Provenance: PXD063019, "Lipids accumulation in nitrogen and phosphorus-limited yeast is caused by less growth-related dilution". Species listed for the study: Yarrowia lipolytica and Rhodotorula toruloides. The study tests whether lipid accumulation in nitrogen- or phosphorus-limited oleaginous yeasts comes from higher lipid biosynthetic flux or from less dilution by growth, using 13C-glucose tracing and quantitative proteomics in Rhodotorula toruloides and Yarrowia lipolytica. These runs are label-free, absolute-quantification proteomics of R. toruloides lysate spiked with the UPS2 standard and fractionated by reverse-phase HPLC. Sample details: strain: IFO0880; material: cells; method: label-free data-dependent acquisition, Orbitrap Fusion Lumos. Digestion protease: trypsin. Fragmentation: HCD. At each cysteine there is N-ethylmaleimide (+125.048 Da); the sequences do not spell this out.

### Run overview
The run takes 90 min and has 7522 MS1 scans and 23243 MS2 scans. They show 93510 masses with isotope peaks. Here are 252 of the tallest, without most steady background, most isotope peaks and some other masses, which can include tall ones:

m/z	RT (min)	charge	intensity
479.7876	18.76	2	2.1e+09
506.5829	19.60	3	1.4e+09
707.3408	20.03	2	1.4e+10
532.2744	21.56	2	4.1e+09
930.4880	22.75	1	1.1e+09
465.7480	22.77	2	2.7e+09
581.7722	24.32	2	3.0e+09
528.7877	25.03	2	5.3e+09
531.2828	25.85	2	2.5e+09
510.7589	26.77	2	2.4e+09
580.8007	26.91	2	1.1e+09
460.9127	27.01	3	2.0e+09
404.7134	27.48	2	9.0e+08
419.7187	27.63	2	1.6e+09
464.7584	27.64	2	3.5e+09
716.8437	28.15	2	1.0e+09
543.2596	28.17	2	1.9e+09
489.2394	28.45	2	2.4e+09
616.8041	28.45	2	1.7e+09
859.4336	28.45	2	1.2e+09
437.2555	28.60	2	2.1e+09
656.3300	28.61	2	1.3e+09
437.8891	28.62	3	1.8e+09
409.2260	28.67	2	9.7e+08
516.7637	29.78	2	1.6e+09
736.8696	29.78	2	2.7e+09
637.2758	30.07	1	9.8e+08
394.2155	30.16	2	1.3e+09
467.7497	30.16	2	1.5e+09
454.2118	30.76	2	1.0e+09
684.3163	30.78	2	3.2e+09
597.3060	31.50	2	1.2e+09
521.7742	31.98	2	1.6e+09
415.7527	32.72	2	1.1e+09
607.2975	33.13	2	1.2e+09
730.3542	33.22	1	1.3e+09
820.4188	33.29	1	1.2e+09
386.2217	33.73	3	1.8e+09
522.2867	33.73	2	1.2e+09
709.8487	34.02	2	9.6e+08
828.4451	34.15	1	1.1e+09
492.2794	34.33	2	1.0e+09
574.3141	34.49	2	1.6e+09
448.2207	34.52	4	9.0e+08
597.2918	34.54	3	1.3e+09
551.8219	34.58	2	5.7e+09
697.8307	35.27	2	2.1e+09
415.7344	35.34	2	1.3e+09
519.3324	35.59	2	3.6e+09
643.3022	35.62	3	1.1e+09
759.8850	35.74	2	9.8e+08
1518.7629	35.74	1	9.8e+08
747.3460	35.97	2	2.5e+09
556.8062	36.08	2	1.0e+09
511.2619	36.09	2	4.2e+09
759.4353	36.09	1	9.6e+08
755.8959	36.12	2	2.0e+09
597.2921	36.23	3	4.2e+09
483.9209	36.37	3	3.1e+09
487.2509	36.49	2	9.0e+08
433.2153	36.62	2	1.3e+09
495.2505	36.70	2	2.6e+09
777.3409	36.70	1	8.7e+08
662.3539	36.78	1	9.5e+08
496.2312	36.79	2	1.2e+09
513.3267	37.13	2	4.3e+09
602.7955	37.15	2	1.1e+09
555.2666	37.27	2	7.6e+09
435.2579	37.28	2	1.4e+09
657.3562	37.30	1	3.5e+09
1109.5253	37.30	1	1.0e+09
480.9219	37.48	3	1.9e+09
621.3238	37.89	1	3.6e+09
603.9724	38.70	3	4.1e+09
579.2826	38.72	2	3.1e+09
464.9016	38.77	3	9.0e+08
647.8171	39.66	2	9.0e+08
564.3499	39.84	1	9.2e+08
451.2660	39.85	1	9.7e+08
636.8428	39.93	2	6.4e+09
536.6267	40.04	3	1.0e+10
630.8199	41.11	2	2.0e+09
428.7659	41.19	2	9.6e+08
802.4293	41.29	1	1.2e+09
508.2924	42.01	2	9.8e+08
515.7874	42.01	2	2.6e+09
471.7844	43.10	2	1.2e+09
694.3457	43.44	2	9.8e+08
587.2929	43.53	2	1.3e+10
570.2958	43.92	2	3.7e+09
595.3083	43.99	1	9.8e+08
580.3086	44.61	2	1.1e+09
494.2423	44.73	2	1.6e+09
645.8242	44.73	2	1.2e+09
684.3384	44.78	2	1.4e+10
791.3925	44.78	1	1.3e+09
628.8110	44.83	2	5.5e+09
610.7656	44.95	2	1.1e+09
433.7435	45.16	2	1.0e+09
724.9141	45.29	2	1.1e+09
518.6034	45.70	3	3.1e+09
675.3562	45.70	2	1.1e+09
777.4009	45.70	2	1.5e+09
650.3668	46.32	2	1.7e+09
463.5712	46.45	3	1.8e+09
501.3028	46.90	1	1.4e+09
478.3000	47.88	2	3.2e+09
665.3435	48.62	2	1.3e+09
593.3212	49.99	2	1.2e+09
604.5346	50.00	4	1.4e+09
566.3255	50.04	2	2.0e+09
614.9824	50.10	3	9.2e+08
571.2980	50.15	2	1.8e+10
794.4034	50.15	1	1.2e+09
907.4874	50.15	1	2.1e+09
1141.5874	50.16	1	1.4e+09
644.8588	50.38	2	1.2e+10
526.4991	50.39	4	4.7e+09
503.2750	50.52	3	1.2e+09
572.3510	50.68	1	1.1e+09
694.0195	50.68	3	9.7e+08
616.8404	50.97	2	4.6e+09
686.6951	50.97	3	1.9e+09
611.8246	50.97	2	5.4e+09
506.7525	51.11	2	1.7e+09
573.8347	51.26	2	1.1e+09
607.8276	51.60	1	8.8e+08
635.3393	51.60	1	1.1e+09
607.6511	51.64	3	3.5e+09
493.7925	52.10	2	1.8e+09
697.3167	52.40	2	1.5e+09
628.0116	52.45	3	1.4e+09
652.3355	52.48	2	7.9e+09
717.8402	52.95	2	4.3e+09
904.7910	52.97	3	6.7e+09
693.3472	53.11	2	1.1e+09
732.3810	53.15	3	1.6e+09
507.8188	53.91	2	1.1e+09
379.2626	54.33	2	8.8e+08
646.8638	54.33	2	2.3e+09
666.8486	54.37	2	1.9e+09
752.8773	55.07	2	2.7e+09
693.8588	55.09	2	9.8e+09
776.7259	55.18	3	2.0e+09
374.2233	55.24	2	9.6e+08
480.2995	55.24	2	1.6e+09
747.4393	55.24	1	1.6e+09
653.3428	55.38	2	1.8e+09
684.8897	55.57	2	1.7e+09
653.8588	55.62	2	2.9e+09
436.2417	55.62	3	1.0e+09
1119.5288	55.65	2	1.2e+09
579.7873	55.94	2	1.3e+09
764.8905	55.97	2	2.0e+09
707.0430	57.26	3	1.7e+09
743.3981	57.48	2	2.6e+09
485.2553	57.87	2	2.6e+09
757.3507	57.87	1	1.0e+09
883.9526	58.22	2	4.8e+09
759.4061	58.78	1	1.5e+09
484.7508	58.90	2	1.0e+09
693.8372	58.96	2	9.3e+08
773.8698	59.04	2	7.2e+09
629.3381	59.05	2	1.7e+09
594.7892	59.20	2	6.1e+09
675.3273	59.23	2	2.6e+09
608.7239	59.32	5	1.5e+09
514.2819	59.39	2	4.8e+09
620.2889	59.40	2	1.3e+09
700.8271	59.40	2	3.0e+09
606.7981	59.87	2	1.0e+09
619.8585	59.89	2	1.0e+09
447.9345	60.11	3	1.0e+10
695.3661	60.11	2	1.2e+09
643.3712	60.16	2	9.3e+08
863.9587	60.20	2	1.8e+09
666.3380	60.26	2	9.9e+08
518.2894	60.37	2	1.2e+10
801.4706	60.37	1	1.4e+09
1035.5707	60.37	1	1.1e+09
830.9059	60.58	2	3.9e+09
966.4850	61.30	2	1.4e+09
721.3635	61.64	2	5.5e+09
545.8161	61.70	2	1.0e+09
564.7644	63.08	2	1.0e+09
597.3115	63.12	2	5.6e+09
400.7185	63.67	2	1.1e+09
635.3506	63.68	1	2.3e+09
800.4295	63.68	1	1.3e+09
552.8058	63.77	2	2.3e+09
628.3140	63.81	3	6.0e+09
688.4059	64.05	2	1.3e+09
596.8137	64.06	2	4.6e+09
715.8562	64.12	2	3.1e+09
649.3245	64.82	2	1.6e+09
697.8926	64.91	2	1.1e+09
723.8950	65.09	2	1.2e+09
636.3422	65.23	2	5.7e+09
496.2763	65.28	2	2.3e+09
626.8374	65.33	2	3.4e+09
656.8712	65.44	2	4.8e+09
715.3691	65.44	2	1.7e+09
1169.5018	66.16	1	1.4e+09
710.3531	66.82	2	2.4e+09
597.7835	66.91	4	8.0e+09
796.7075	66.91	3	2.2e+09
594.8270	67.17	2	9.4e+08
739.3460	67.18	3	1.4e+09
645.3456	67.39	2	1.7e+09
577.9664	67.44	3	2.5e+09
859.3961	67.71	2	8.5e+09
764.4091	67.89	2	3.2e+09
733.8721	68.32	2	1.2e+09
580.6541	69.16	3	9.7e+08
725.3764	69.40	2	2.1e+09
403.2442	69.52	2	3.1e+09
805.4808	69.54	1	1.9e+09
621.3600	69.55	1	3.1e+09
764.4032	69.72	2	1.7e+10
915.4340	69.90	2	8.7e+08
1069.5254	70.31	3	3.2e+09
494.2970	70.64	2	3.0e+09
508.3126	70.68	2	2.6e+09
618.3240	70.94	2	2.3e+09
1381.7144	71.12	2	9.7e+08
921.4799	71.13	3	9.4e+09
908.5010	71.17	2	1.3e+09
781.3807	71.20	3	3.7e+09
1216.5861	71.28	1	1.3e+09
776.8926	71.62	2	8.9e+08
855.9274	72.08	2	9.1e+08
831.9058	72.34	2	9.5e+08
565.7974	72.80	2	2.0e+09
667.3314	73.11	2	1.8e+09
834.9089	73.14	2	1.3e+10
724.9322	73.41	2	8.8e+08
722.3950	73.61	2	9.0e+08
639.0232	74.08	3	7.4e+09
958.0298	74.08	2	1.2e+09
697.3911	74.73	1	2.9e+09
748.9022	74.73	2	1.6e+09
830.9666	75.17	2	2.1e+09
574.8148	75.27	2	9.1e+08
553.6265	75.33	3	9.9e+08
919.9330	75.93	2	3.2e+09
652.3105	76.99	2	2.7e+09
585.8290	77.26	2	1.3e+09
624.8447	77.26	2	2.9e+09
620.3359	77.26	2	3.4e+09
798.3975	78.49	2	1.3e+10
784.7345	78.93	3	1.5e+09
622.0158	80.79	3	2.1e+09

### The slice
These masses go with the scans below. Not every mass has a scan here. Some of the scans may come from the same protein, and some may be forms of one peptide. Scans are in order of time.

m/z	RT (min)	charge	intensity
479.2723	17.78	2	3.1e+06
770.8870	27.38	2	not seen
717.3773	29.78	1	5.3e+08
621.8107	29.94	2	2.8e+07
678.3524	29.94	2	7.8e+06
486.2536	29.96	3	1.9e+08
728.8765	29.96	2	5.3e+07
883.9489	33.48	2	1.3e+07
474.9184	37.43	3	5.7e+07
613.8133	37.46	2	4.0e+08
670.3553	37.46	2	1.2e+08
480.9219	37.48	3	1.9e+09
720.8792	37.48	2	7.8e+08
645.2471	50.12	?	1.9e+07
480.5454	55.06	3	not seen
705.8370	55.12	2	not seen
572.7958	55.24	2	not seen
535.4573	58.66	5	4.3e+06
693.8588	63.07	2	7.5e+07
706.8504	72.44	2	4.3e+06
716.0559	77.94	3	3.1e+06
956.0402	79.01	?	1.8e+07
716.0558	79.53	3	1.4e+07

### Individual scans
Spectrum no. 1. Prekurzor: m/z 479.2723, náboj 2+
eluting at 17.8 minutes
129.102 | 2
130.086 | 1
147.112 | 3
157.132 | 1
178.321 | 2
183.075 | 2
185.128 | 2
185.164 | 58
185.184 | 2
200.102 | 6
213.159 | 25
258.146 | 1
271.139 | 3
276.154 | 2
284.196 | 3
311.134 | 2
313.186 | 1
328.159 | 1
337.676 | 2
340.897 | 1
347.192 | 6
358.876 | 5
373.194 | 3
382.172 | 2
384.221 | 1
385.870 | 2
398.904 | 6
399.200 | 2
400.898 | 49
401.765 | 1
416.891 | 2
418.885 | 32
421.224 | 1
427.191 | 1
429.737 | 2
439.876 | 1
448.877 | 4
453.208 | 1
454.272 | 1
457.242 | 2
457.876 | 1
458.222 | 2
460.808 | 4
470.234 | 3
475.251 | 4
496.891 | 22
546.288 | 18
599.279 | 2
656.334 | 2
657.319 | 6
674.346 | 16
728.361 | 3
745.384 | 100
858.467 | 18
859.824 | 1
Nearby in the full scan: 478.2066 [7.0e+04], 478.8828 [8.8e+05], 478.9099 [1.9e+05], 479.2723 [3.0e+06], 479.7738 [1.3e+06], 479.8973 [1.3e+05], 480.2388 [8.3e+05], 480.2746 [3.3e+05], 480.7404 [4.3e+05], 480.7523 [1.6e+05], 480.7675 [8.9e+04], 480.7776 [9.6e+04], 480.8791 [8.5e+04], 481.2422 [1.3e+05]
Best match: VLAQAQAEK
Conf.: 99%
Alternatives: none found
From: Saccharopine dehydrogenase [NAD(+), L-lysine-forming] (RHTO0S_08e01002g, A0A061B1M7)
Peak assignments: 129.102 y1-H2O, 130.086 y1-NH3, 147.112 y1, 157.132 int. LA-CO, 185.128 int. LA, 185.164 a2, 200.102 int. AQ, 213.159 b2, 258.146 y2-H2O, 271.139 int. AQA, 276.154 y2, 284.196 b3, 313.186 int. LAQ, 328.159 int. QAQ, 337.676 y6²⁺, 347.192 y3, 373.194 y7²⁺, 384.221 int. LAQA, 399.200 int. AQAQ, 421.224 y8-NH3²⁺, 429.737 y8²⁺, 457.242 y4-H2O, 458.222 y4-NH3, 475.251 y4, 546.288 y5, 656.334 y6-H2O, 657.319 y6-NH3, 674.346 y6, 728.361 y7-NH3, 745.384 y7, 858.467 y8

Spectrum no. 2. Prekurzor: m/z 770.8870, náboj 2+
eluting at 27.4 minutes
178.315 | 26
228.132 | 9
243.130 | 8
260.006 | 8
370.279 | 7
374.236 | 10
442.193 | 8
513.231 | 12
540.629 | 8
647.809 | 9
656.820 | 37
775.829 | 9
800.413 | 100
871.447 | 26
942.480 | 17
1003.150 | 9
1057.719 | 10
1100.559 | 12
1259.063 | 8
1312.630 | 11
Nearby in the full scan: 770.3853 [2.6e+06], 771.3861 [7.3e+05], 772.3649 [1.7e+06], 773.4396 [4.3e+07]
Best match: LNPDGTAAPPSSSPTK as its M+1 isotope
Conf.: 90%
Alternatives: none found
From: DNA polymerase eta (RHTO0S_05e01288g, A0A061ARN0)
Peak assignments: 228.132 b2, 442.193 int. PDGTA, 513.231 int. PDGTAA, 647.809 y14-H2O²⁺, 656.820 y14²⁺, 800.413 y8, 871.447 y9, 942.480 y10, 1100.559 y12, 1312.630 y14

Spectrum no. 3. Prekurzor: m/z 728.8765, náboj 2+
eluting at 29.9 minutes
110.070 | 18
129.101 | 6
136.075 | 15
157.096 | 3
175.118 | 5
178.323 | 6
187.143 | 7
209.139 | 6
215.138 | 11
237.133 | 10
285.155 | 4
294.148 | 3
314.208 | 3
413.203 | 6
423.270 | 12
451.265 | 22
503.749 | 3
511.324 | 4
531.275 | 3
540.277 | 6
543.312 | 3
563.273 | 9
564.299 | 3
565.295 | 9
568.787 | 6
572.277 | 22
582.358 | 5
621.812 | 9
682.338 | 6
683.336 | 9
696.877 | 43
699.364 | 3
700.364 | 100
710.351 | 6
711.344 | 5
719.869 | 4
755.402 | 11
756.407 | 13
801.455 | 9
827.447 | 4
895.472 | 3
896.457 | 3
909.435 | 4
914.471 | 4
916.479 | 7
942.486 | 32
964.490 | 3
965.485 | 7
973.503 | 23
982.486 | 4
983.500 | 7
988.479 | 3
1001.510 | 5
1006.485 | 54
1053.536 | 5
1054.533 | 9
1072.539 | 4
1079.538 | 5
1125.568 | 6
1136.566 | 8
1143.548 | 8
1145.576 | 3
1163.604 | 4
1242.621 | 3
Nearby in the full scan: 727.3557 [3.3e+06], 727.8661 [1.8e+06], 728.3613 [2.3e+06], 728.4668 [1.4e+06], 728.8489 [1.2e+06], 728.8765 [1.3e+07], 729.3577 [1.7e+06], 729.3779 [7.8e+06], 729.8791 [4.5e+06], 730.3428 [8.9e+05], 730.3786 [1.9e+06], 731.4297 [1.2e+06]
Best match: TIVHPLNTESAM[Oxidation]K
Conf.: 90%
Alternatives: none found
From: DNA mismatch repair protein MSH5 (Rt10032_c10g4342, A0A511KK81)
Peak assignments: 110.070 immonium H, 129.101 y1-H2O, 187.143 a2, 215.138 b2, 294.148 y2, 314.208 b3, 423.270 a4, 451.265 b4, 503.749 y9²⁺, 540.277 y10-CH4SO²⁺, 563.273 y10-H2O²⁺, 572.277 y10²⁺, 621.812 y11²⁺, 696.877 parent-CH4SO²⁺, 719.869 parent-H2O²⁺, 909.435 y8, 942.486 y9-CH4SO, 988.479 y9-H2O, 1006.485 y9, 1143.548 y10, 1163.604 b11, 1242.621 y11

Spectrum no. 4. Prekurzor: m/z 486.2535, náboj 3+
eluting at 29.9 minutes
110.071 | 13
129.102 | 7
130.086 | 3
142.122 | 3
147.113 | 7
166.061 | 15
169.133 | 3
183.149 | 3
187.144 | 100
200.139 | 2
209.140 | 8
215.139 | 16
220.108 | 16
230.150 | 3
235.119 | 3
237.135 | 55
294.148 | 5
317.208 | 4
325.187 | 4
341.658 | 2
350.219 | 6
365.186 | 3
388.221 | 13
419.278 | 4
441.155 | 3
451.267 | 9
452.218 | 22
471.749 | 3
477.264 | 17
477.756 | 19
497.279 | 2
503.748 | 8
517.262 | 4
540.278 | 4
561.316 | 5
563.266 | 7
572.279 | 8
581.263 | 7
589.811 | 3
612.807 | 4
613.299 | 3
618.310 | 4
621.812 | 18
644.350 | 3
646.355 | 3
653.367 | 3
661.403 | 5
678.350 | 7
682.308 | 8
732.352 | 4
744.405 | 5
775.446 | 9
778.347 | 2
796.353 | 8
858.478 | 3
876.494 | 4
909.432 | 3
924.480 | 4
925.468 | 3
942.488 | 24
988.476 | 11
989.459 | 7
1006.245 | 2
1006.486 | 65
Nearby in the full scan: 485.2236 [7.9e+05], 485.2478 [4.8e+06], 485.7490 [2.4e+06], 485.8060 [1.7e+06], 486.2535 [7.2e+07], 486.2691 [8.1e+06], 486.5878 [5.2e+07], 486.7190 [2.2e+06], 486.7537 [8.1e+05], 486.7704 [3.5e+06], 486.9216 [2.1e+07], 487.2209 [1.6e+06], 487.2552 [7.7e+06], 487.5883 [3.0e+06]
The same neutral mass as scan 3, at another charge and at about the same time. The peaks in common include scan 3's b2, b4, y2, y8, y9, y9²⁺, y10²⁺ and y11²⁺.
Best match: TIVHPLNTESAM[Oxidation]K
Conf.: 99%
Alternatives: none found
From: DNA mismatch repair protein MSH5 (Rt10032_c10g4342, A0A511KK81)
Peak assignments: 110.071 immonium H, 129.102 y1-H2O, 130.086 y1-NH3, 147.113 y1, 187.144 a2, 209.140 int. VH-CO, 215.139 b2, 230.150 y2-CH4SO, 235.119 int. HP, 237.135 int. VH, 294.148 y2, 325.187 int. PLN, 341.658 y6²⁺, 350.219 int. IVH, 365.186 y3, 388.221 y4-CH4SO, 451.267 b4, 452.218 y4, 471.749 y9-CH4SO²⁺, 503.748 y9²⁺, 517.262 y5-CH4SO, 540.278 y10-CH4SO²⁺, 563.266 y10-H2O²⁺, 572.279 y10²⁺, 581.263 y5, 589.811 y11-CH4SO²⁺, 612.807 y11-H2O²⁺, 613.299 y11-NH3²⁺, 618.310 y6-CH4SO, 621.812 y11²⁺, 646.355 y12-CH4SO²⁺, 661.403 b6, 678.350 y12²⁺, 682.308 y6, 732.352 y7-CH4SO, 775.446 b7, 778.347 y7-H2O, 796.353 y7, 858.478 b8-H2O, 876.494 b8, 909.432 y8, 942.488 y9-CH4SO, 988.476 y9-H2O, 989.459 y9-NH3, 1006.486 y9

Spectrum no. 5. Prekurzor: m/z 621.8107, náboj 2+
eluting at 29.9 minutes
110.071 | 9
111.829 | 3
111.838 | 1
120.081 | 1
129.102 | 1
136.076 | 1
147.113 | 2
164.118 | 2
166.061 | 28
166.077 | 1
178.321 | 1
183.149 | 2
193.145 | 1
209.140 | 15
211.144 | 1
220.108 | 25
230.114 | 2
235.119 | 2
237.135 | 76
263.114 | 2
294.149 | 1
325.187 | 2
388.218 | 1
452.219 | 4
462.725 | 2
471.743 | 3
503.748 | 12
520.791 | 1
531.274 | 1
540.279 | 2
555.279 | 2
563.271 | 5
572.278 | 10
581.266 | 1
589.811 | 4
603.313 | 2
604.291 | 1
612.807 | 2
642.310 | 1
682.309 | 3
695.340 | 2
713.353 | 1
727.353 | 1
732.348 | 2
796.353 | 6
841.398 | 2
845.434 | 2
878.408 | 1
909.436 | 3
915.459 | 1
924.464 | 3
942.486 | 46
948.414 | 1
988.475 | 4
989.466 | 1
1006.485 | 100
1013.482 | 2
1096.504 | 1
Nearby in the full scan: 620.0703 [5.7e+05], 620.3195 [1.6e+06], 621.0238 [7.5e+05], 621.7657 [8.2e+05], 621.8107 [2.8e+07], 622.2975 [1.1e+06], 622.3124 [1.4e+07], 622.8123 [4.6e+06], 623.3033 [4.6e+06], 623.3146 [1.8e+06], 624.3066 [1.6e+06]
Compared with scan 3, the neutral mass is about 214.13 Da lighter. The two peak together, so the shorter may have broken off the longer in the ion source. Shared peaks include that scan's y2, y8, y9, y9²⁺ and y10²⁺. Shifted by that mass: scan 3's b4 to 237.135 (b2 here).
Best match: VHPLNTESAM[Oxidation]K
Conf.: 99%
Alternatives: none found
From: DNA mismatch repair protein MSH5 (Rt10032_c10g4342, A0A511KK81)
Peak assignments: 110.071 immonium H, 129.102 y1-H2O, 147.113 y1, 183.149 int. PL-CO, 209.140 a2, 211.144 int. PL, 235.119 int. HP, 237.135 b2, 294.149 y2, 325.187 int. PLN, 388.218 y4-CH4SO, 452.219 y4, 503.748 y9²⁺, 540.279 y10-CH4SO²⁺, 555.279 int. PLNTE, 563.271 y10-H2O²⁺, 572.278 y10²⁺, 581.266 y5, 589.811 parent-CH4SO²⁺, 612.807 parent-H2O²⁺, 642.310 int. PLNTES, 682.309 y6, 732.348 y7-CH4SO, 796.353 y7, 845.434 y8-CH4SO, 909.436 y8, 942.486 y9-CH4SO, 988.475 y9-H2O, 989.466 y9-NH3, 1006.485 y9, 1096.504 b10

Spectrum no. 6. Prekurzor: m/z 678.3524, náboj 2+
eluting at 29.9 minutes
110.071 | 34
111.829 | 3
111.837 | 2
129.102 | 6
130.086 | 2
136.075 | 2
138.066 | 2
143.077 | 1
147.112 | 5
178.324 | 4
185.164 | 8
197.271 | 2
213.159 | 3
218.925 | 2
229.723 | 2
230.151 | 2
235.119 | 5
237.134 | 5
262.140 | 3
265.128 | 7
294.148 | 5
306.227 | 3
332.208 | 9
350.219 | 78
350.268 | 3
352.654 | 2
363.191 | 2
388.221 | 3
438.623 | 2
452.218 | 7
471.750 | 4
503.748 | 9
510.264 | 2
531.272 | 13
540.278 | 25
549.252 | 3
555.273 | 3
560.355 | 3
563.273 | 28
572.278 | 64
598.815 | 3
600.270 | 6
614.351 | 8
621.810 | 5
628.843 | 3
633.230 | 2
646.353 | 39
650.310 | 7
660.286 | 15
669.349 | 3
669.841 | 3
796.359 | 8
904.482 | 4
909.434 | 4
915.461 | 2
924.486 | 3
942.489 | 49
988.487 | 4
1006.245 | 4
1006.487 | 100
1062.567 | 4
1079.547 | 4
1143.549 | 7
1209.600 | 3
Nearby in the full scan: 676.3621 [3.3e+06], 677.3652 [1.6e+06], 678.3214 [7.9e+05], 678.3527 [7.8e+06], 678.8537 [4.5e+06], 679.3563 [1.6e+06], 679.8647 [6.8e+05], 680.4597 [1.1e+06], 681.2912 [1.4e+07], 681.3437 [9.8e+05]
Against scan 3, the neutral mass is about 101.05 Da lighter. The two peak together, so the shorter may have broken off the longer in the ion source. Shared peaks include scan 3's y2, y8, y9, y9²⁺, y10, y10²⁺ and y11²⁺. Shifted by that mass: that scan's b3 to 213.159 (b2 here), b4 to 350.219 (b3 here), b11 to 1062.567 (b10 here).
Best match: IVHPLNTESAM[Oxidation]K
Conf.: 99%
Alternatives: none found
From: DNA mismatch repair protein MSH5 (Rt10032_c10g4342, A0A511KK81)
Peak assignments: 110.071 immonium H, 129.102 y1-H2O, 130.086 y1-NH3, 147.112 y1, 185.164 a2, 213.159 b2, 230.151 y2-CH4SO, 235.119 int. HP, 237.134 int. VH, 294.148 y2, 332.208 b3-H2O, 350.219 b3, 388.221 b7²⁺, 452.218 y4, 471.750 y9-CH4SO²⁺, 503.748 y9²⁺, 540.278 y10-CH4SO²⁺, 560.355 b5, 563.273 y10-H2O²⁺, 572.278 y10²⁺, 621.810 y11²⁺, 646.353 parent-CH4SO²⁺, 669.349 parent-H2O²⁺, 669.841 parent-NH3²⁺, 796.359 y7, 904.482 b8, 909.434 y8, 942.489 y9-CH4SO, 988.487 y9-H2O, 1006.487 y9, 1062.567 b10, 1079.547 y10-CH4SO, 1143.549 y10, 1209.600 b11

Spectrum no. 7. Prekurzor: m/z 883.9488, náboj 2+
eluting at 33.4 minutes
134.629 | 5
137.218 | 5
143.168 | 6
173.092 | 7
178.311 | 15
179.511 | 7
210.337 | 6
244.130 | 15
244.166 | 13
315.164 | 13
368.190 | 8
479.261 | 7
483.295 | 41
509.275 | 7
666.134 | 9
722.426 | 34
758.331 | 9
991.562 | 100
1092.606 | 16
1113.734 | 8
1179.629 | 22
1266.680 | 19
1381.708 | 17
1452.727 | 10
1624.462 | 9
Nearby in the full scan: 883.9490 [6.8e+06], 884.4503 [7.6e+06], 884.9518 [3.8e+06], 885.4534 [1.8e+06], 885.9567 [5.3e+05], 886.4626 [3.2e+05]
Best match: TAAAADSSTPATPAAPAAPK
Conf.: 99%
Alternatives: none found
From: BY PROTMAP: gi|472582498|gb|EMS20184.1| B-block binding subunit of TFIIIC family protein [Rhodosporidium toruloides NP11] gi|647402374|emb|CDR48628.1| RHTO0S19e01068g1_1 [Rhodosporidium toruloides] (FGENESH: predicted gene_13.186, A0A0K3CPW1)
Peak assignments: 173.092 b2, 244.130 b3, 244.166 y2, 315.164 b4, 368.190 b5-H2O, 479.261 int. PAAPAA, 483.295 y5, 509.275 int. PATPAA, 722.426 y8, 758.331 b9-H2O, 991.562 y11, 1092.606 y12, 1179.629 y13, 1266.680 y14, 1381.708 y15, 1452.727 y16

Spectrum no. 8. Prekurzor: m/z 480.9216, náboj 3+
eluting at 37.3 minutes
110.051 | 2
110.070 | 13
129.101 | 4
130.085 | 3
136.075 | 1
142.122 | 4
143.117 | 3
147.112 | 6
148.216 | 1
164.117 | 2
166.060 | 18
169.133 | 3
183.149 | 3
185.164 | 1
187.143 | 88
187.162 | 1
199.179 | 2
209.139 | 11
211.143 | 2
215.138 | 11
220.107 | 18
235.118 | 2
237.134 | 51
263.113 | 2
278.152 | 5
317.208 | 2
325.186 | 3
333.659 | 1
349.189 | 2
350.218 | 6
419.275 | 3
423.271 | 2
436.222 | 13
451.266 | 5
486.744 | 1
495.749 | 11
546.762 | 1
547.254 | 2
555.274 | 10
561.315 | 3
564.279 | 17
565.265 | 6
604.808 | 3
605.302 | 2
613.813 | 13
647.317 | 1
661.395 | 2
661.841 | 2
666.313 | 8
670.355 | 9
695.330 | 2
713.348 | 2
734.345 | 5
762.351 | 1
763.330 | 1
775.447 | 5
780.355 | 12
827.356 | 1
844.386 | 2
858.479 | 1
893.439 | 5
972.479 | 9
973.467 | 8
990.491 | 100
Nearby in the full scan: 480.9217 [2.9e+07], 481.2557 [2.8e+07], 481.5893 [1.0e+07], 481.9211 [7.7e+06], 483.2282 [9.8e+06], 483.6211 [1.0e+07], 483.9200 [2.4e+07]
Compared with scan 3, this peptide measures about 16.00 Da lighter. The peaks in common include scan 3's b2 and b4. Moved by the same mass, divided by the ion's charge: scan 3's y2 to 278.152, y8 to 893.439, y9 to 990.491, y9²⁺ to 495.749, y10²⁺ to 564.279.
Best match: TIVHPLNTESAMK
Conf.: 99%
Alternatives: none found
From: DNA mismatch repair protein MSH5 (Rt10032_c10g4342, A0A511KK81)
Peak assignments: 110.070 immonium H, 129.101 y1-H2O, 130.085 y1-NH3, 147.112 y1, 183.149 int. PL-CO, 187.143 a2, 209.139 int. VH-CO, 211.143 int. PL, 215.138 b2, 235.118 int. HP, 237.134 int. VH, 278.152 y2, 325.186 int. PLN, 333.659 y6²⁺, 349.189 y3, 350.218 int. IVH, 423.271 a4, 436.222 y4, 451.266 b4, 486.744 y9-H2O²⁺, 495.749 y9²⁺, 547.254 y5-H2O, 555.274 y10-H2O²⁺, 564.279 y10²⁺, 565.265 y5, 604.808 y11-H2O²⁺, 605.302 y11-NH3²⁺, 613.813 y11²⁺, 661.841 y12-NH3²⁺, 666.313 y6, 670.355 y12²⁺, 762.351 y7-H2O, 763.330 y7-NH3, 775.447 b7, 780.355 y7, 858.479 b8-H2O, 893.439 y8, 972.479 y9-H2O, 973.467 y9-NH3, 990.491 y9

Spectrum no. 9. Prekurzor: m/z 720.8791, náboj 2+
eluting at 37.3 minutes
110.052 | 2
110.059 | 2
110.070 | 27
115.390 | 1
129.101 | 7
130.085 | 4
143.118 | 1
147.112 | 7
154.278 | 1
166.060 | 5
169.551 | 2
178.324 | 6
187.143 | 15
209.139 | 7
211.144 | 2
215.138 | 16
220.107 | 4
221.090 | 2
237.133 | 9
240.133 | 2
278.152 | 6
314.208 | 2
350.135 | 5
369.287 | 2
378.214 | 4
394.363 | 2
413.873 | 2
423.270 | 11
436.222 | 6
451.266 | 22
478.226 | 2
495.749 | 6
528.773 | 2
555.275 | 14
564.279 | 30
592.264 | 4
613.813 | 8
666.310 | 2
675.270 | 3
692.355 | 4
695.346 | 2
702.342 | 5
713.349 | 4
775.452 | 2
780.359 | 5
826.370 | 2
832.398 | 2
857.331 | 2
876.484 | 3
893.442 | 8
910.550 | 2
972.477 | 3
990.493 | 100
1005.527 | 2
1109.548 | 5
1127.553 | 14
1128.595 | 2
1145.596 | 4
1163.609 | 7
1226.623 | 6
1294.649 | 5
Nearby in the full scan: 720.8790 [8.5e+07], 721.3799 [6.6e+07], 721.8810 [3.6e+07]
The same neutral mass as scan 8, in a different charge state and at about the same time. Recurring here: that scan's y4, y6, y7, y8, y9, y9²⁺, y10²⁺ and y11²⁺.
Best match: TIVHPLNTESAMK
Conf.: 99%
Alternatives: none found
From: DNA mismatch repair protein MSH5 (Rt10032_c10g4342, A0A511KK81)
Peak assignments: 110.070 immonium H, 129.101 y1-H2O, 130.085 y1-NH3, 147.112 y1, 187.143 a2, 209.139 int. VH-CO, 211.144 int. PL, 215.138 b2, 237.133 int. VH, 278.152 y2, 314.208 b3, 423.270 a4, 436.222 y4, 451.266 b4, 495.749 y9²⁺, 555.275 y10-H2O²⁺, 564.279 y10²⁺, 613.813 y11²⁺, 666.310 y6, 775.452 b7, 780.359 y7, 876.484 b8, 893.442 y8, 972.477 y9-H2O, 990.493 y9, 1005.527 b9, 1109.548 y10-H2O, 1127.553 y10, 1145.596 b11-H2O, 1163.609 b11, 1226.623 y11, 1294.649 b12

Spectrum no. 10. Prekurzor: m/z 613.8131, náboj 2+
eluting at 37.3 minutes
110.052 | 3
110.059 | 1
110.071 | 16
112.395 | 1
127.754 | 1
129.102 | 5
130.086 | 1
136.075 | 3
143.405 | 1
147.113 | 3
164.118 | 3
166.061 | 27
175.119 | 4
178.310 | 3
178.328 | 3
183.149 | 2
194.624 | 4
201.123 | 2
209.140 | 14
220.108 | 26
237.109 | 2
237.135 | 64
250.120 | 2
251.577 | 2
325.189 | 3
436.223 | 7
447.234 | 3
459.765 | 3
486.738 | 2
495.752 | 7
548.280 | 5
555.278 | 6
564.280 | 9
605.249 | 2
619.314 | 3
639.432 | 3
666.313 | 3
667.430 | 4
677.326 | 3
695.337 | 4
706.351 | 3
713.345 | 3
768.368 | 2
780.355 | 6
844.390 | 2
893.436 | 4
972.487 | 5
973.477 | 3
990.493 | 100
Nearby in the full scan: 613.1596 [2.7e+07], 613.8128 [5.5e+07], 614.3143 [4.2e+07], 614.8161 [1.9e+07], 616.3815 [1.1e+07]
Compared with scan 5, the neutral mass is about 16.00 Da lighter. Recurring here: scan 5's b2 and y1. Moved by the same mass: that scan's y4 to 436.223, y6 to 666.313, y7 to 780.355, y8 to 893.436, y9 to 990.493.
Best match: VHPLNTESAMK
Conf.: 99%
Alternatives: none found
From: DNA mismatch repair protein MSH5 (Rt10032_c10g4342, A0A511KK81)
Peak assignments: 110.071 immonium H, 129.102 y1-H2O, 130.086 y1-NH3, 147.113 y1, 209.140 a2, 237.135 b2, 325.189 int. PLN, 436.223 y4, 495.752 y9²⁺, 555.278 y10-H2O²⁺, 564.280 y10²⁺, 666.313 y6, 780.355 y7, 893.436 y8, 972.487 y9-H2O, 973.477 y9-NH3, 990.493 y9

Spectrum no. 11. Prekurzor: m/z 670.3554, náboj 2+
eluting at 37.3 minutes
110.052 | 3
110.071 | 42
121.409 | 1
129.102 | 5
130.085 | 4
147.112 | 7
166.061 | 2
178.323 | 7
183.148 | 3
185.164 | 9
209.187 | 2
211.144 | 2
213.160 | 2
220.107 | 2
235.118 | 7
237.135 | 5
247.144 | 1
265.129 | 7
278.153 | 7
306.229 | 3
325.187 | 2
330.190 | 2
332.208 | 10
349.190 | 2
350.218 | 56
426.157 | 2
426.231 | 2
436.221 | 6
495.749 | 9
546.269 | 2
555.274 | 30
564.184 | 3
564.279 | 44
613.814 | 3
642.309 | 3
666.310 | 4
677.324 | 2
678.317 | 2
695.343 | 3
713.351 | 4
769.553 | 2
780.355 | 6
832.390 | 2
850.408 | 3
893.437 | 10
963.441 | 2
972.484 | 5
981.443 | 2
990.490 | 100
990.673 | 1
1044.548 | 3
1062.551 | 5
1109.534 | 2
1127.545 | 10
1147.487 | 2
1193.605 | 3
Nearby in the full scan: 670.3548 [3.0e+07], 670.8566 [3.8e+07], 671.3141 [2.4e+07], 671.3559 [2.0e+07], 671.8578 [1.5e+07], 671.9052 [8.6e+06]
Against scan 6, this peptide measures about 15.99 Da lighter. Recurring here: that scan's b2, b3, b10 and y1. Shifted by that mass: that scan's b11 to 1193.605, y2 to 278.153, y4 to 436.221, y7 to 780.355, y8 to 893.437.
Best match: IVHPLNTESAMK
Conf.: 99%
Alternatives: none found
From: DNA mismatch repair protein MSH5 (Rt10032_c10g4342, A0A511KK81)
Peak assignments: 110.071 immonium H, 129.102 y1-H2O, 130.085 y1-NH3, 147.112 y1, 183.148 int. PL-CO, 185.164 a2, 211.144 int. PL, 213.160 b2, 235.118 int. HP, 237.135 int. VH, 278.153 y2, 325.187 int. PLN, 332.208 b3-H2O, 349.190 y3, 350.218 b3, 426.231 int. PLNT, 436.221 y4, 495.749 y9²⁺, 555.274 y10-H2O²⁺, 564.279 y10²⁺, 613.814 y11²⁺, 642.309 int. PLNTES, 666.310 y6, 780.355 y7, 893.437 y8, 972.484 y9-H2O, 990.490 y9, 1044.548 b10-H2O, 1062.551 b10, 1109.534 y10-H2O, 1127.545 y10, 1193.605 b11

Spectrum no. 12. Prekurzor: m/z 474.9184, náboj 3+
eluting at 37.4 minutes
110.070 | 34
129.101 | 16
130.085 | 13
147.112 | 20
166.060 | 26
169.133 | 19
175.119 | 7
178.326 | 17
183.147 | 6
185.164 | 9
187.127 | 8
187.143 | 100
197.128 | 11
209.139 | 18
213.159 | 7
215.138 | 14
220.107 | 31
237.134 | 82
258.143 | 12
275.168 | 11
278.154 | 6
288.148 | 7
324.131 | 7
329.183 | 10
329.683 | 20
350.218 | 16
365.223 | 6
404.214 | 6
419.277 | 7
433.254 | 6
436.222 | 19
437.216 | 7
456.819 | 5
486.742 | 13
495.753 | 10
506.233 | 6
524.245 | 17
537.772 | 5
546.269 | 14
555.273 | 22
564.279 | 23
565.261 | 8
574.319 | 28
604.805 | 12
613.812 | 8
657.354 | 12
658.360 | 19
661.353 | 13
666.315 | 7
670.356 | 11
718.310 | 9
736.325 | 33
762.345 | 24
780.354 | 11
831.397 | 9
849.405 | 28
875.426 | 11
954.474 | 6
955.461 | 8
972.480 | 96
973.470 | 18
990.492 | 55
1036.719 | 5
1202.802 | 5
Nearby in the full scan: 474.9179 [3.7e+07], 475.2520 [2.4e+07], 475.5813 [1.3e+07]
Relative to scan 8, this peptide measures about 18.01 Da lighter. Recurring here: scan 8's y5, y6, y7, y9, y9²⁺, y10²⁺, y11²⁺ and y12²⁺. Shifted by that mass: that scan's b2 to 197.128, b4 to 433.254.
Best match: T[Dehydrated]IVHPLNTESAMK
Conf.: 50%
Alternatives: TIVHPLNT[Dehydrated]ESAMK (10%)
The doubt is over which residue is modified.
From: DNA mismatch repair protein MSH5 (Rt10032_c10g4342, A0A511KK81), if the peptide is right
Peak assignments, assuming the first: 110.070 immonium H, 129.101 y1-H2O, 130.085 y1-NH3, 147.112 y1, 169.133 a2, 185.164 int. IV-CO, 197.128 b2, 209.139 int. VH-CO, 213.159 int. IV, 237.134 int. VH, 278.154 y2, 329.183 int. LNT, 350.218 int. IVH, 433.254 b4, 436.222 y4, 486.742 y9-H2O²⁺, 495.753 y9²⁺, 555.273 y10-H2O²⁺, 564.279 y10²⁺, 565.261 y5, 604.805 y11-H2O²⁺, 613.812 y11²⁺, 661.353 y12-H2O²⁺, 666.315 y6, 670.356 y12²⁺, 762.345 y7-H2O, 780.354 y7, 875.426 y8-H2O, 972.480 y9-H2O, 973.470 y9-NH3, 990.492 y9

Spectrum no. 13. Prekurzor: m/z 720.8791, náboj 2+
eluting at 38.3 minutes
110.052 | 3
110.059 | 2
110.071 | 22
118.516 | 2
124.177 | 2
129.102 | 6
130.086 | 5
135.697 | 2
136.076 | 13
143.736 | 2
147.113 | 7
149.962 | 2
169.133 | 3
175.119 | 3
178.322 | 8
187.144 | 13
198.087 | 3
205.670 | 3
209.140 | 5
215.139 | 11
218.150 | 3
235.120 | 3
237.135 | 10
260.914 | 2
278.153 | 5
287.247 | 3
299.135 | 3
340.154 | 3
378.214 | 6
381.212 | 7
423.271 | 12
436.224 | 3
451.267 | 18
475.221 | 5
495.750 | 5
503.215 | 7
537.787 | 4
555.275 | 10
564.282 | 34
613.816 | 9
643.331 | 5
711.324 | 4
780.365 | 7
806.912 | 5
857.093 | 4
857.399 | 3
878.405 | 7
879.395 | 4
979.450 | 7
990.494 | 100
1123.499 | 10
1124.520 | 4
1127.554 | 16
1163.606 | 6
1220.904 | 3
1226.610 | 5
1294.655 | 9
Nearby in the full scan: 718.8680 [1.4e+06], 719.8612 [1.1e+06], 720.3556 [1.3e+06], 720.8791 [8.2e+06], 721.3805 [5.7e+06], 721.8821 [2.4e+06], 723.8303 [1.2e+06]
Same precursor as scan 9. Shared peaks include that scan's y4, y7, y9, y9²⁺, y10, y10²⁺, y11 and y11²⁺.
Best match: TIVHPLNTESAMK
Conf.: 99%
Alternatives: none found
From: DNA mismatch repair protein MSH5 (Rt10032_c10g4342, A0A511KK81)
Peak assignments: 110.071 immonium H, 129.102 y1-H2O, 130.086 y1-NH3, 147.113 y1, 187.144 a2, 209.140 int. VH-CO, 215.139 b2, 235.120 int. HP, 237.135 int. VH, 278.153 y2, 423.271 a4, 436.224 y4, 451.267 b4, 495.750 y9²⁺, 537.787 b10-H2O²⁺, 555.275 y10-H2O²⁺, 564.282 y10²⁺, 613.816 y11²⁺, 780.365 y7, 990.494 y9, 1127.554 y10, 1163.606 b11, 1226.610 y11, 1294.655 b12

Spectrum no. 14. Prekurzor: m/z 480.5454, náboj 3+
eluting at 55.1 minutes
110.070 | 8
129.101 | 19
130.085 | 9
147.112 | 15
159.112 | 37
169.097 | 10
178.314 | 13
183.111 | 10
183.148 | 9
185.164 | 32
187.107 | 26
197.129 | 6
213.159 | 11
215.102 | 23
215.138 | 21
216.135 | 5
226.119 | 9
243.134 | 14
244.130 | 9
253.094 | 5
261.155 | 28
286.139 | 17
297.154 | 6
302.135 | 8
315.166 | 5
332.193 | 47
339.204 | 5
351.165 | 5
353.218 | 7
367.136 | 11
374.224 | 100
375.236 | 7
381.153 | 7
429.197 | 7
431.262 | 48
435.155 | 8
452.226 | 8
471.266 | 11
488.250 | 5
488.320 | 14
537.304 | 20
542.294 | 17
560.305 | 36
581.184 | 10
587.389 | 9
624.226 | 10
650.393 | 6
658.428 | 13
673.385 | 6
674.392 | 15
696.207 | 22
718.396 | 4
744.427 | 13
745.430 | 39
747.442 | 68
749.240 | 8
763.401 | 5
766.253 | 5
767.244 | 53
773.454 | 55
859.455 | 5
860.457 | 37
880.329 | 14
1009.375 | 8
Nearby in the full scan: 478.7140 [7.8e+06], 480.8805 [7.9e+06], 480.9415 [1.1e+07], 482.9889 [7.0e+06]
Best match: no peptide assigned

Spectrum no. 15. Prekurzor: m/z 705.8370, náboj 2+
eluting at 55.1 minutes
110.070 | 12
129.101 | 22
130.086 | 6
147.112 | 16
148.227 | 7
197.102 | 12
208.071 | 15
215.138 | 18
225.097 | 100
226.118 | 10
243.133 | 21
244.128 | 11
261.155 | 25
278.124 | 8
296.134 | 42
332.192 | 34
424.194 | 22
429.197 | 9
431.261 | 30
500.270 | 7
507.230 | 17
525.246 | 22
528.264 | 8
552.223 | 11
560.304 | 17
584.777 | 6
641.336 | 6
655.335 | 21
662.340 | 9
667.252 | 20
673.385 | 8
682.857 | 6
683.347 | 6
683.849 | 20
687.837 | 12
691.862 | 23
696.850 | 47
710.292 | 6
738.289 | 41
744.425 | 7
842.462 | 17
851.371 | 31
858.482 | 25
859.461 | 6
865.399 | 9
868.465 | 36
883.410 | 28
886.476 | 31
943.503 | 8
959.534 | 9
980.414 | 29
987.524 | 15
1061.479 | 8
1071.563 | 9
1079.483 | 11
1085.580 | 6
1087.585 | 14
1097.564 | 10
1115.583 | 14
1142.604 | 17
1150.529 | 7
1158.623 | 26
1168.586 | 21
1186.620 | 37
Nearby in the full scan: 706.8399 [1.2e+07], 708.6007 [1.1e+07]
Best match: LEADVDALEVANK with an aluminium ion in place of three protons (+23.958 Da) (unlocalised)
Conf.: 90%
Alternatives: none found
From: DNA mismatch repair protein MSH5 (Rt10032_c10g4342, A0A511KK81)
Peak assignments: 129.101 y1-H2O, 130.086 y1-NH3, 147.112 y1, 215.138 a2, 243.133 b2, 244.128 y2-NH3, 261.155 y2, 332.192 y3, 429.197 b4, 431.261 y4, 500.270 a5, 528.264 b5, 560.304 y5, 584.777 y11²⁺, 667.252 b6, 673.385 y6, 710.292 a7, 738.289 b7, 744.425 y7, 851.371 b8, 865.399 y8-H2O, 883.410 y8, 980.414 b9, 1061.479 b10-H2O, 1079.483 b10, 1150.529 b11

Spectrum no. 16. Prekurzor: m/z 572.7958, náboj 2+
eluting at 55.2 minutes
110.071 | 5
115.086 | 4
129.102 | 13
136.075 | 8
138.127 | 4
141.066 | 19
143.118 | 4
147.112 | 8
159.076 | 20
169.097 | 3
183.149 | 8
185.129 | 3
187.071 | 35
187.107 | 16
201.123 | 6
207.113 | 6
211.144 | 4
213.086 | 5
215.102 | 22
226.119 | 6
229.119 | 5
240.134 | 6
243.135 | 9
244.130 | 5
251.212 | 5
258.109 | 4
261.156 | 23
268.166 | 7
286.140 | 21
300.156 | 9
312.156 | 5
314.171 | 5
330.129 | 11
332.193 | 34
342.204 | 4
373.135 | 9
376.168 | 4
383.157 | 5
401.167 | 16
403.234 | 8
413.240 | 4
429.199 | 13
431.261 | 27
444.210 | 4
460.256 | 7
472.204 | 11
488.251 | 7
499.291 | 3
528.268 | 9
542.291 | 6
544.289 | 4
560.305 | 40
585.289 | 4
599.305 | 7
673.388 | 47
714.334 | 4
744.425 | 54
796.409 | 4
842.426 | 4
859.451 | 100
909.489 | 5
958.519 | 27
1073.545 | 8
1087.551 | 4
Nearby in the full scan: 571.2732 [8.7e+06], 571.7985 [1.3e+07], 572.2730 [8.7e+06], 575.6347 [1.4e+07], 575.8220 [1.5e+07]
Relative to scan 15, this peptide measures about 266.08 Da lighter. Recurring here: scan 15's y1, y2, y3, y4, y5, y6 and y7. Moved by the same mass: scan 15's b6 to 401.167 (b4 here), b7 to 472.204 (b5 here), b8 to 585.289 (b6 here), b9 to 714.334 (b7 here).
Best match: ADVDALEVANK
Conf.: 99%
Alternatives: none found
From: DNA mismatch repair protein MSH5 (Rt10032_c10g4342, A0A511KK81)
Peak assignments: 129.102 y1-H2O, 147.112 y1, 159.076 a2, 185.129 int. AL, 187.071 b2, 187.107 int. DV-CO, 201.123 int. EV-CO, 215.102 int. DV, 229.119 int. EV, 243.135 int. LE, 244.130 y2-NH3, 261.156 y2, 286.140 b3, 300.156 int. DAL, 314.171 int. ALE, 330.129 int. DVD, 332.193 y3, 342.204 int. LEV, 383.157 b4-H2O, 401.167 b4, 413.240 int. ALEV, 429.199 int. DALE, 431.261 y4, 444.210 a5, 472.204 b5, 528.268 y10-H2O²⁺, 542.291 y5-H2O, 560.305 y5, 585.289 b6, 673.388 y6, 714.334 b7, 744.425 y7, 842.426 y8-NH3, 859.451 y8, 958.519 y9, 1073.545 y10

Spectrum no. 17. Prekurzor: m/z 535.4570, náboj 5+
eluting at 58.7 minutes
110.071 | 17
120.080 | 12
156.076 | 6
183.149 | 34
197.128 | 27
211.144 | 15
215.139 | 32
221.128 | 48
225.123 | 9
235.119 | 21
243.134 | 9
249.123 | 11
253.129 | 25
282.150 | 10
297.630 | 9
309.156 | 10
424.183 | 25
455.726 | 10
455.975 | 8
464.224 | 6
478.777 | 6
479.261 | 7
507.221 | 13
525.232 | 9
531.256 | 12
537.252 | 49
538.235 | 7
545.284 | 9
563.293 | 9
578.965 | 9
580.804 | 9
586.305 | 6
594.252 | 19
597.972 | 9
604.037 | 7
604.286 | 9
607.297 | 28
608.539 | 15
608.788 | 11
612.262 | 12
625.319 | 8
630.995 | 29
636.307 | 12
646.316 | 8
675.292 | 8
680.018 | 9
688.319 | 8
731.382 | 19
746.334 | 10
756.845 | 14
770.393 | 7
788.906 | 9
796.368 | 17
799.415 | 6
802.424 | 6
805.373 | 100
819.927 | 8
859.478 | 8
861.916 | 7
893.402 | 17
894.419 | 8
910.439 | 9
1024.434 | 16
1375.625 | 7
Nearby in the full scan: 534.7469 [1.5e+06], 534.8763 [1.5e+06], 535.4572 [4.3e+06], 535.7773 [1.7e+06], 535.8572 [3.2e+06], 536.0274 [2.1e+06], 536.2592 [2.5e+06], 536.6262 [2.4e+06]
Best match: ELPPNDTSPLPHTHIMFAHCYK
Conf.: 99%
Alternatives: none found
From: Saccharopine dehydrogenase [NAD(+), L-lysine-forming] (RHTO0S_08e01002g, A0A061B1M7)
Peak assignments: 110.071 immonium H, 120.080 immonium F, 183.149 int. LP-CO, 211.144 int. LP, 215.139 a2, 225.123 b2-H2O, 235.119 int. PH, 243.134 b2, 309.156 int. PPN, 424.183 int. PPND, 525.232 int. PPNDT, 537.252 y12³⁺, 538.235 y3, 586.305 int. PHTHI, 607.297 y14³⁺, 612.262 int. PPNDTS, 636.307 y15³⁺, 675.292 y4, 688.319 y10²⁺, 746.334 y5, 756.845 y11²⁺, 796.368 y12-H2O²⁺, 805.373 y12²⁺, 861.916 y13²⁺, 893.402 y6, 910.439 y14²⁺, 1024.434 y7, 1375.625 y10

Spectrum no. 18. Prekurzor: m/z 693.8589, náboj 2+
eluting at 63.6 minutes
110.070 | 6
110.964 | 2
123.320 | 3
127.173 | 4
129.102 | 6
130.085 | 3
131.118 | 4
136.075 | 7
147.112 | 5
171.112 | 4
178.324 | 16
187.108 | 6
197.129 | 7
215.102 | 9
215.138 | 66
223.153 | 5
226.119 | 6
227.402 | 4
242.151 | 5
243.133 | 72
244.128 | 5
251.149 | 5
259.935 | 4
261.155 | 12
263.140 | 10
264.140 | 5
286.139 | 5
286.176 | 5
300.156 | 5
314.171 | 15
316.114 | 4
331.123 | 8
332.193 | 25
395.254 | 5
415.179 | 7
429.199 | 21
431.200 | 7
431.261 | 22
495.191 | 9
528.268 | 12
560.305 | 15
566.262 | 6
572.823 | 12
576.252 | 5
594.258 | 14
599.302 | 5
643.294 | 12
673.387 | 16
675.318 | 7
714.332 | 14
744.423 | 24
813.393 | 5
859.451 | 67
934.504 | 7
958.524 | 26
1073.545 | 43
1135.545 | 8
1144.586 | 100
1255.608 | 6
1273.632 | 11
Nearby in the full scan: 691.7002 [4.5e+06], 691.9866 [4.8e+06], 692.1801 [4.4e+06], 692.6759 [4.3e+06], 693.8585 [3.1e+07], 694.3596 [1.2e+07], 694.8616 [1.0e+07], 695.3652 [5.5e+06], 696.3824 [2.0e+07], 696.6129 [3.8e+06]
Compared with scan 15, this peptide measures about 23.96 Da lighter. The peaks in common include scan 15's b5, y1, y2, y3, y4, y5, y6 and y7. Shifted by that mass: that scan's b6 to 643.294, b7 to 714.332, y8 to 859.451.
Best match: LEADVDALEVANK
Conf.: 99%
Alternatives: none found
From: DNA mismatch repair protein MSH5 (Rt10032_c10g4342, A0A511KK81)
Peak assignments: 129.102 y1-H2O, 130.085 y1-NH3, 147.112 y1, 171.112 int. VA, 187.108 int. DV-CO, 215.102 int. DV, 215.138 a2, 243.133 b2, 244.128 y2-NH3, 261.155 y2, 286.139 int. ADV, 286.176 a3, 300.156 int. DAL, 314.171 b3, 316.114 int. EAD, 332.193 y3, 429.199 b4, 431.261 y4, 528.268 b5, 560.305 y5, 643.294 b6, 673.387 y6, 714.332 b7, 744.423 y7, 859.451 y8, 958.524 y9, 1073.545 y10, 1144.586 y11, 1255.608 y12-H2O, 1273.632 y12

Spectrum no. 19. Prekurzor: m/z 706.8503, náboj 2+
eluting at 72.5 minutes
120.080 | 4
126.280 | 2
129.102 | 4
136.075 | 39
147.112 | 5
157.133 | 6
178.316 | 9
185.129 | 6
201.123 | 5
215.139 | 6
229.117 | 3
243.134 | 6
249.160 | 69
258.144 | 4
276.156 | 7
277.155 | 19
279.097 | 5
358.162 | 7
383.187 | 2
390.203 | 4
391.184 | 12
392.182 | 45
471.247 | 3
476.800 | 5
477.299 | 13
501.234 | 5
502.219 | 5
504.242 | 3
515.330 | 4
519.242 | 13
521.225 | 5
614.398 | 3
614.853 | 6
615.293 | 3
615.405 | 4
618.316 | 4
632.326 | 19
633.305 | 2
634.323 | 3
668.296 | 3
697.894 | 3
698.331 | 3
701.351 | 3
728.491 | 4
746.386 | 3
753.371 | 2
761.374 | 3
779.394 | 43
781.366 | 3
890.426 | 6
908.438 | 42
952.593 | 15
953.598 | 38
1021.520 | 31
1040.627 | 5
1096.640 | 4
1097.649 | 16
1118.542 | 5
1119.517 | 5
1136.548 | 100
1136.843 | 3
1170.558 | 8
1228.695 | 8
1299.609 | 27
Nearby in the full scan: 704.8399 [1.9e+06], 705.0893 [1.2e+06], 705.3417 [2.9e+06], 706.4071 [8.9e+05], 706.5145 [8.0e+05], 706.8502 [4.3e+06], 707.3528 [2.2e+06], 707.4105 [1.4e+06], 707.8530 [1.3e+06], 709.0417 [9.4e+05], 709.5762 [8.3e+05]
Best match: LYDLEFLQDEK
Conf.: 99%
Alternatives: none found
From: Saccharopine dehydrogenase [NAD(+), L-lysine-forming] (RHTO0S_08e01002g, A0A061B1M7)
Peak assignments: 120.080 immonium F, 129.102 y1-H2O, 136.075 immonium Y, 147.112 y1, 201.123 int. DL-CO, 215.139 int. LE-CO, 229.117 int. DL, 243.134 int. LE, 249.160 a2, 258.144 y2-H2O, 276.156 y2, 277.155 b2, 279.097 int. YD, 358.162 int. DLE, 390.203 y6²⁺, 391.184 y3, 392.182 b3, 501.234 y4-H2O, 502.219 y4-NH3, 519.242 y4, 521.225 int. YDLE, 615.293 y5-NH3, 632.326 y5, 698.331 parent-NH3²⁺, 779.394 y6, 890.426 y7-H2O, 908.438 y7, 1021.520 y8, 1118.542 y9-H2O, 1136.548 y9, 1299.609 y10

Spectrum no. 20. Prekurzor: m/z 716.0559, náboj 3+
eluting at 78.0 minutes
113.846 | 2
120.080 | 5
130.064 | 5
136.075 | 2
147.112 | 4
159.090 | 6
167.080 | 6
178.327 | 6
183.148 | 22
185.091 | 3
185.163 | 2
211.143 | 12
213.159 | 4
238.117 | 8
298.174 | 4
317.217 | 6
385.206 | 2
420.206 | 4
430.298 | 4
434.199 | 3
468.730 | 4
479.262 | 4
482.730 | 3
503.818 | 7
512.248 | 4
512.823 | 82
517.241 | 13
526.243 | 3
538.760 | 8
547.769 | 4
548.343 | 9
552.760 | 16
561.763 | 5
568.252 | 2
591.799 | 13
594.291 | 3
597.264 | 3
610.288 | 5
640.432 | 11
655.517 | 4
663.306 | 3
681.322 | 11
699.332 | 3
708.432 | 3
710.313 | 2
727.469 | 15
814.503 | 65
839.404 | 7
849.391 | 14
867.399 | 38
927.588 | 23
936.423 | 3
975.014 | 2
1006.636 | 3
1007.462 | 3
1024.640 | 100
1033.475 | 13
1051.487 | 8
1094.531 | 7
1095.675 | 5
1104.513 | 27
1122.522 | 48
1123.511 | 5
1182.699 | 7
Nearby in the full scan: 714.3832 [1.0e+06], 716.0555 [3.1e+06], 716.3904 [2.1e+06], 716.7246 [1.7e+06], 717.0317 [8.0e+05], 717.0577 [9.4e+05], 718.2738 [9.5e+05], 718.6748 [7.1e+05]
Best match: LVEHN[Deamidated]SWPSAPLSSPIIGLK
Conf.: 98%
Alternatives: none found
From: Saccharopine dehydrogenase [NAD(+), L-lysine-forming] (RHTO0S_08e01002g, A0A061B1M7)
Peak assignments: 147.112 y1, 159.090 immonium W, 167.080 int. PS-H2O, 183.148 int. PL-CO, 185.091 int. PS, 185.163 a2, 211.143 int. PL, 213.159 b2, 298.174 int. PLS, 317.217 y3, 385.206 int. PLSS, 430.298 y4, 434.199 b7²⁺, 479.262 b4, 482.730 b8²⁺, 503.818 y10-H2O²⁺, 512.823 y10²⁺, 517.241 b9-H2O²⁺, 526.243 b9²⁺, 548.343 y11²⁺, 552.760 b10-H2O²⁺, 561.763 b10²⁺, 594.291 b5, 610.288 b11²⁺, 640.432 y6, 663.306 b6-H2O, 681.322 b6, 727.469 y7, 814.503 y8, 839.404 a7, 849.391 b7-H2O, 867.399 b7, 927.588 y9, 1006.636 y10-H2O, 1024.640 y10, 1033.475 b9-H2O, 1051.487 b9, 1094.531 a10, 1095.675 y11, 1104.513 b10-H2O, 1122.522 b10, 1182.699 y12

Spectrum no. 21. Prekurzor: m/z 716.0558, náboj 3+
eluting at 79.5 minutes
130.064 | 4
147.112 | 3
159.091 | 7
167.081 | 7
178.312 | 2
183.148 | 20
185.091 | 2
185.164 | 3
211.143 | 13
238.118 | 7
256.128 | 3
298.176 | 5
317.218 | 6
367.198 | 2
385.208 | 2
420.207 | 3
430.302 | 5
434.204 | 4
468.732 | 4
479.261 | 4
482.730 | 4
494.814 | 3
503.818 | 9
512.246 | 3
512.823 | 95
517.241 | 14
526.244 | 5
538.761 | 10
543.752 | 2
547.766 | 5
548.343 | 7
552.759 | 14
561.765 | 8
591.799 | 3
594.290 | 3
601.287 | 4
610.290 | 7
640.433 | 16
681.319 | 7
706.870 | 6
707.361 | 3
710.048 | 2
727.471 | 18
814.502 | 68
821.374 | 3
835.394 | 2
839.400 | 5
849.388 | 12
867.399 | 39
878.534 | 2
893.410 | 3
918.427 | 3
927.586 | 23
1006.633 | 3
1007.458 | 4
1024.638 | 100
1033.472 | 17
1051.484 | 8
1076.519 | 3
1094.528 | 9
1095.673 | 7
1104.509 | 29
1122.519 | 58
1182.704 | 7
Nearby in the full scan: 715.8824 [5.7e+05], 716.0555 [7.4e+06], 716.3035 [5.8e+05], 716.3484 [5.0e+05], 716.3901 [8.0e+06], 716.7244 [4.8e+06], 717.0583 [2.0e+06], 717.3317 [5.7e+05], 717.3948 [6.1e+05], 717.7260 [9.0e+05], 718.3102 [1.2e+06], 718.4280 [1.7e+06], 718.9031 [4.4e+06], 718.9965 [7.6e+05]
Same precursor as scan 20, but 2 min later. Recurring here: scan 20's y7, y8, y9, y10, y10²⁺, y11, y11²⁺ and y12.
Best match: LVEHN[Deamidated]SWPSAPLSSPIIGLK
Conf.: 98%
Alternatives: none found
From: Saccharopine dehydrogenase [NAD(+), L-lysine-forming] (RHTO0S_08e01002g, A0A061B1M7)
Peak assignments: 147.112 y1, 159.091 immonium W, 167.081 int. PS-H2O, 183.148 int. PL-CO, 185.091 int. PS, 185.164 a2, 211.143 int. PL, 238.118 int. PSA-H2O, 256.128 int. PSA, 298.176 int. PLS, 317.218 y3, 385.208 int. PLSS, 430.302 y4, 434.204 b7²⁺, 479.261 b4, 482.730 b8²⁺, 503.818 y10-H2O²⁺, 512.823 y10²⁺, 517.241 b9-H2O²⁺, 526.244 b9²⁺, 548.343 y11²⁺, 552.759 b10-H2O²⁺, 561.765 b10²⁺, 594.290 b5, 601.287 b11-H2O²⁺, 610.290 b11²⁺, 640.433 y6, 681.319 b6, 710.048 parent-H2O³⁺, 727.471 y7, 814.502 y8, 839.400 a7, 849.388 b7-H2O, 867.399 b7, 927.586 y9, 1006.633 y10-H2O, 1024.638 y10, 1033.472 b9-H2O, 1051.484 b9, 1094.528 a10, 1095.673 y11, 1104.509 b10-H2O, 1122.519 b10, 1182.704 y12

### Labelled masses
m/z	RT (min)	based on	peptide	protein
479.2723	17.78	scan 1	VLAQAQAEK	Saccharopine dehydrogenase [NAD(+), L-lysine-forming] (A0A061B1M7)
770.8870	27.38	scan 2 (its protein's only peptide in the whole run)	LNPDGTAAPPSSSPTK as its M+1 isotope	DNA polymerase eta (A0A061ARN0) (rests on one peptide)
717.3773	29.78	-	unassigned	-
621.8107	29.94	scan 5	VHPLNTESAM[Oxidation]K	DNA mismatch repair protein MSH5 (A0A511KK81)
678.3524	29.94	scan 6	IVHPLNTESAM[Oxidation]K	DNA mismatch repair protein MSH5 (A0A511KK81)
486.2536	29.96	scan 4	TIVHPLNTESAM[Oxidation]K	DNA mismatch repair protein MSH5 (A0A511KK81)
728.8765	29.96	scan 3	TIVHPLNTESAM[Oxidation]K	DNA mismatch repair protein MSH5 (A0A511KK81)
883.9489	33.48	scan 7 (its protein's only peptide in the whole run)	TAAAADSSTPATPAAPAAPK	BY PROTMAP: gi|472582498|gb|EMS20184.1| B-block binding subunit of TFIIIC family protein [Rhodosporidium toruloides NP11] gi|647402374|emb|CDR48628.1| RHTO0S19e01068g1_1 [Rhodosporidium toruloides] (A0A0K3CPW1) (rests on one peptide)
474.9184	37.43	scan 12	T[Dehydrated]IVHPLNTESAMK (uncertain)	DNA mismatch repair protein MSH5 (A0A511KK81), if the peptide is right
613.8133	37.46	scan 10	VHPLNTESAMK	DNA mismatch repair protein MSH5 (A0A511KK81)
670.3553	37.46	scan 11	IVHPLNTESAMK	DNA mismatch repair protein MSH5 (A0A511KK81)
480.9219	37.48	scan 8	TIVHPLNTESAMK	DNA mismatch repair protein MSH5 (A0A511KK81)
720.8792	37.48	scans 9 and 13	TIVHPLNTESAMK	DNA mismatch repair protein MSH5 (A0A511KK81)
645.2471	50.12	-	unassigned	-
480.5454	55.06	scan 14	unassigned	-
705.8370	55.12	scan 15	LEADVDALEVANK plus an aluminium ion in place of three protons (+23.958 Da), site not determined	DNA mismatch repair protein MSH5 (A0A511KK81)
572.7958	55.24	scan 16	ADVDALEVANK	DNA mismatch repair protein MSH5 (A0A511KK81)
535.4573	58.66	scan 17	ELPPNDTSPLPHTHIMFAHCYK	Saccharopine dehydrogenase [NAD(+), L-lysine-forming] (A0A061B1M7)
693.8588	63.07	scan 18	LEADVDALEVANK	DNA mismatch repair protein MSH5 (A0A511KK81)
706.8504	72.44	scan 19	LYDLEFLQDEK	Saccharopine dehydrogenase [NAD(+), L-lysine-forming] (A0A061B1M7)
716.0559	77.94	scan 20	LVEHN[Deamidated]SWPSAPLSSPIIGLK	Saccharopine dehydrogenase [NAD(+), L-lysine-forming] (A0A061B1M7)
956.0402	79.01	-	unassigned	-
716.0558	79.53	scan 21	LVEHN[Deamidated]SWPSAPLSSPIIGLK	Saccharopine dehydrogenase [NAD(+), L-lysine-forming] (A0A061B1M7)

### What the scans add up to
- Scans 1, 17, 19, 20 and 21: 4 peptides of Saccharopine dehydrogenase [NAD(+), L-lysine-forming] (RHTO0S_08e01002g, A0A061B1M7). These scans cover residues 58-99, 120-130 and 388-396 of its 398 residues.
- Scans 3, 4, 5, 6, 8, 9, 10, 11, 13, 15, 16 and 18: 5 peptides of DNA mismatch repair protein MSH5 (Rt10032_c10g4342, A0A511KK81). These scans cover residues 1019-1031 and 1083-1095 of its 1099 residues. Scan 12 may belong here too.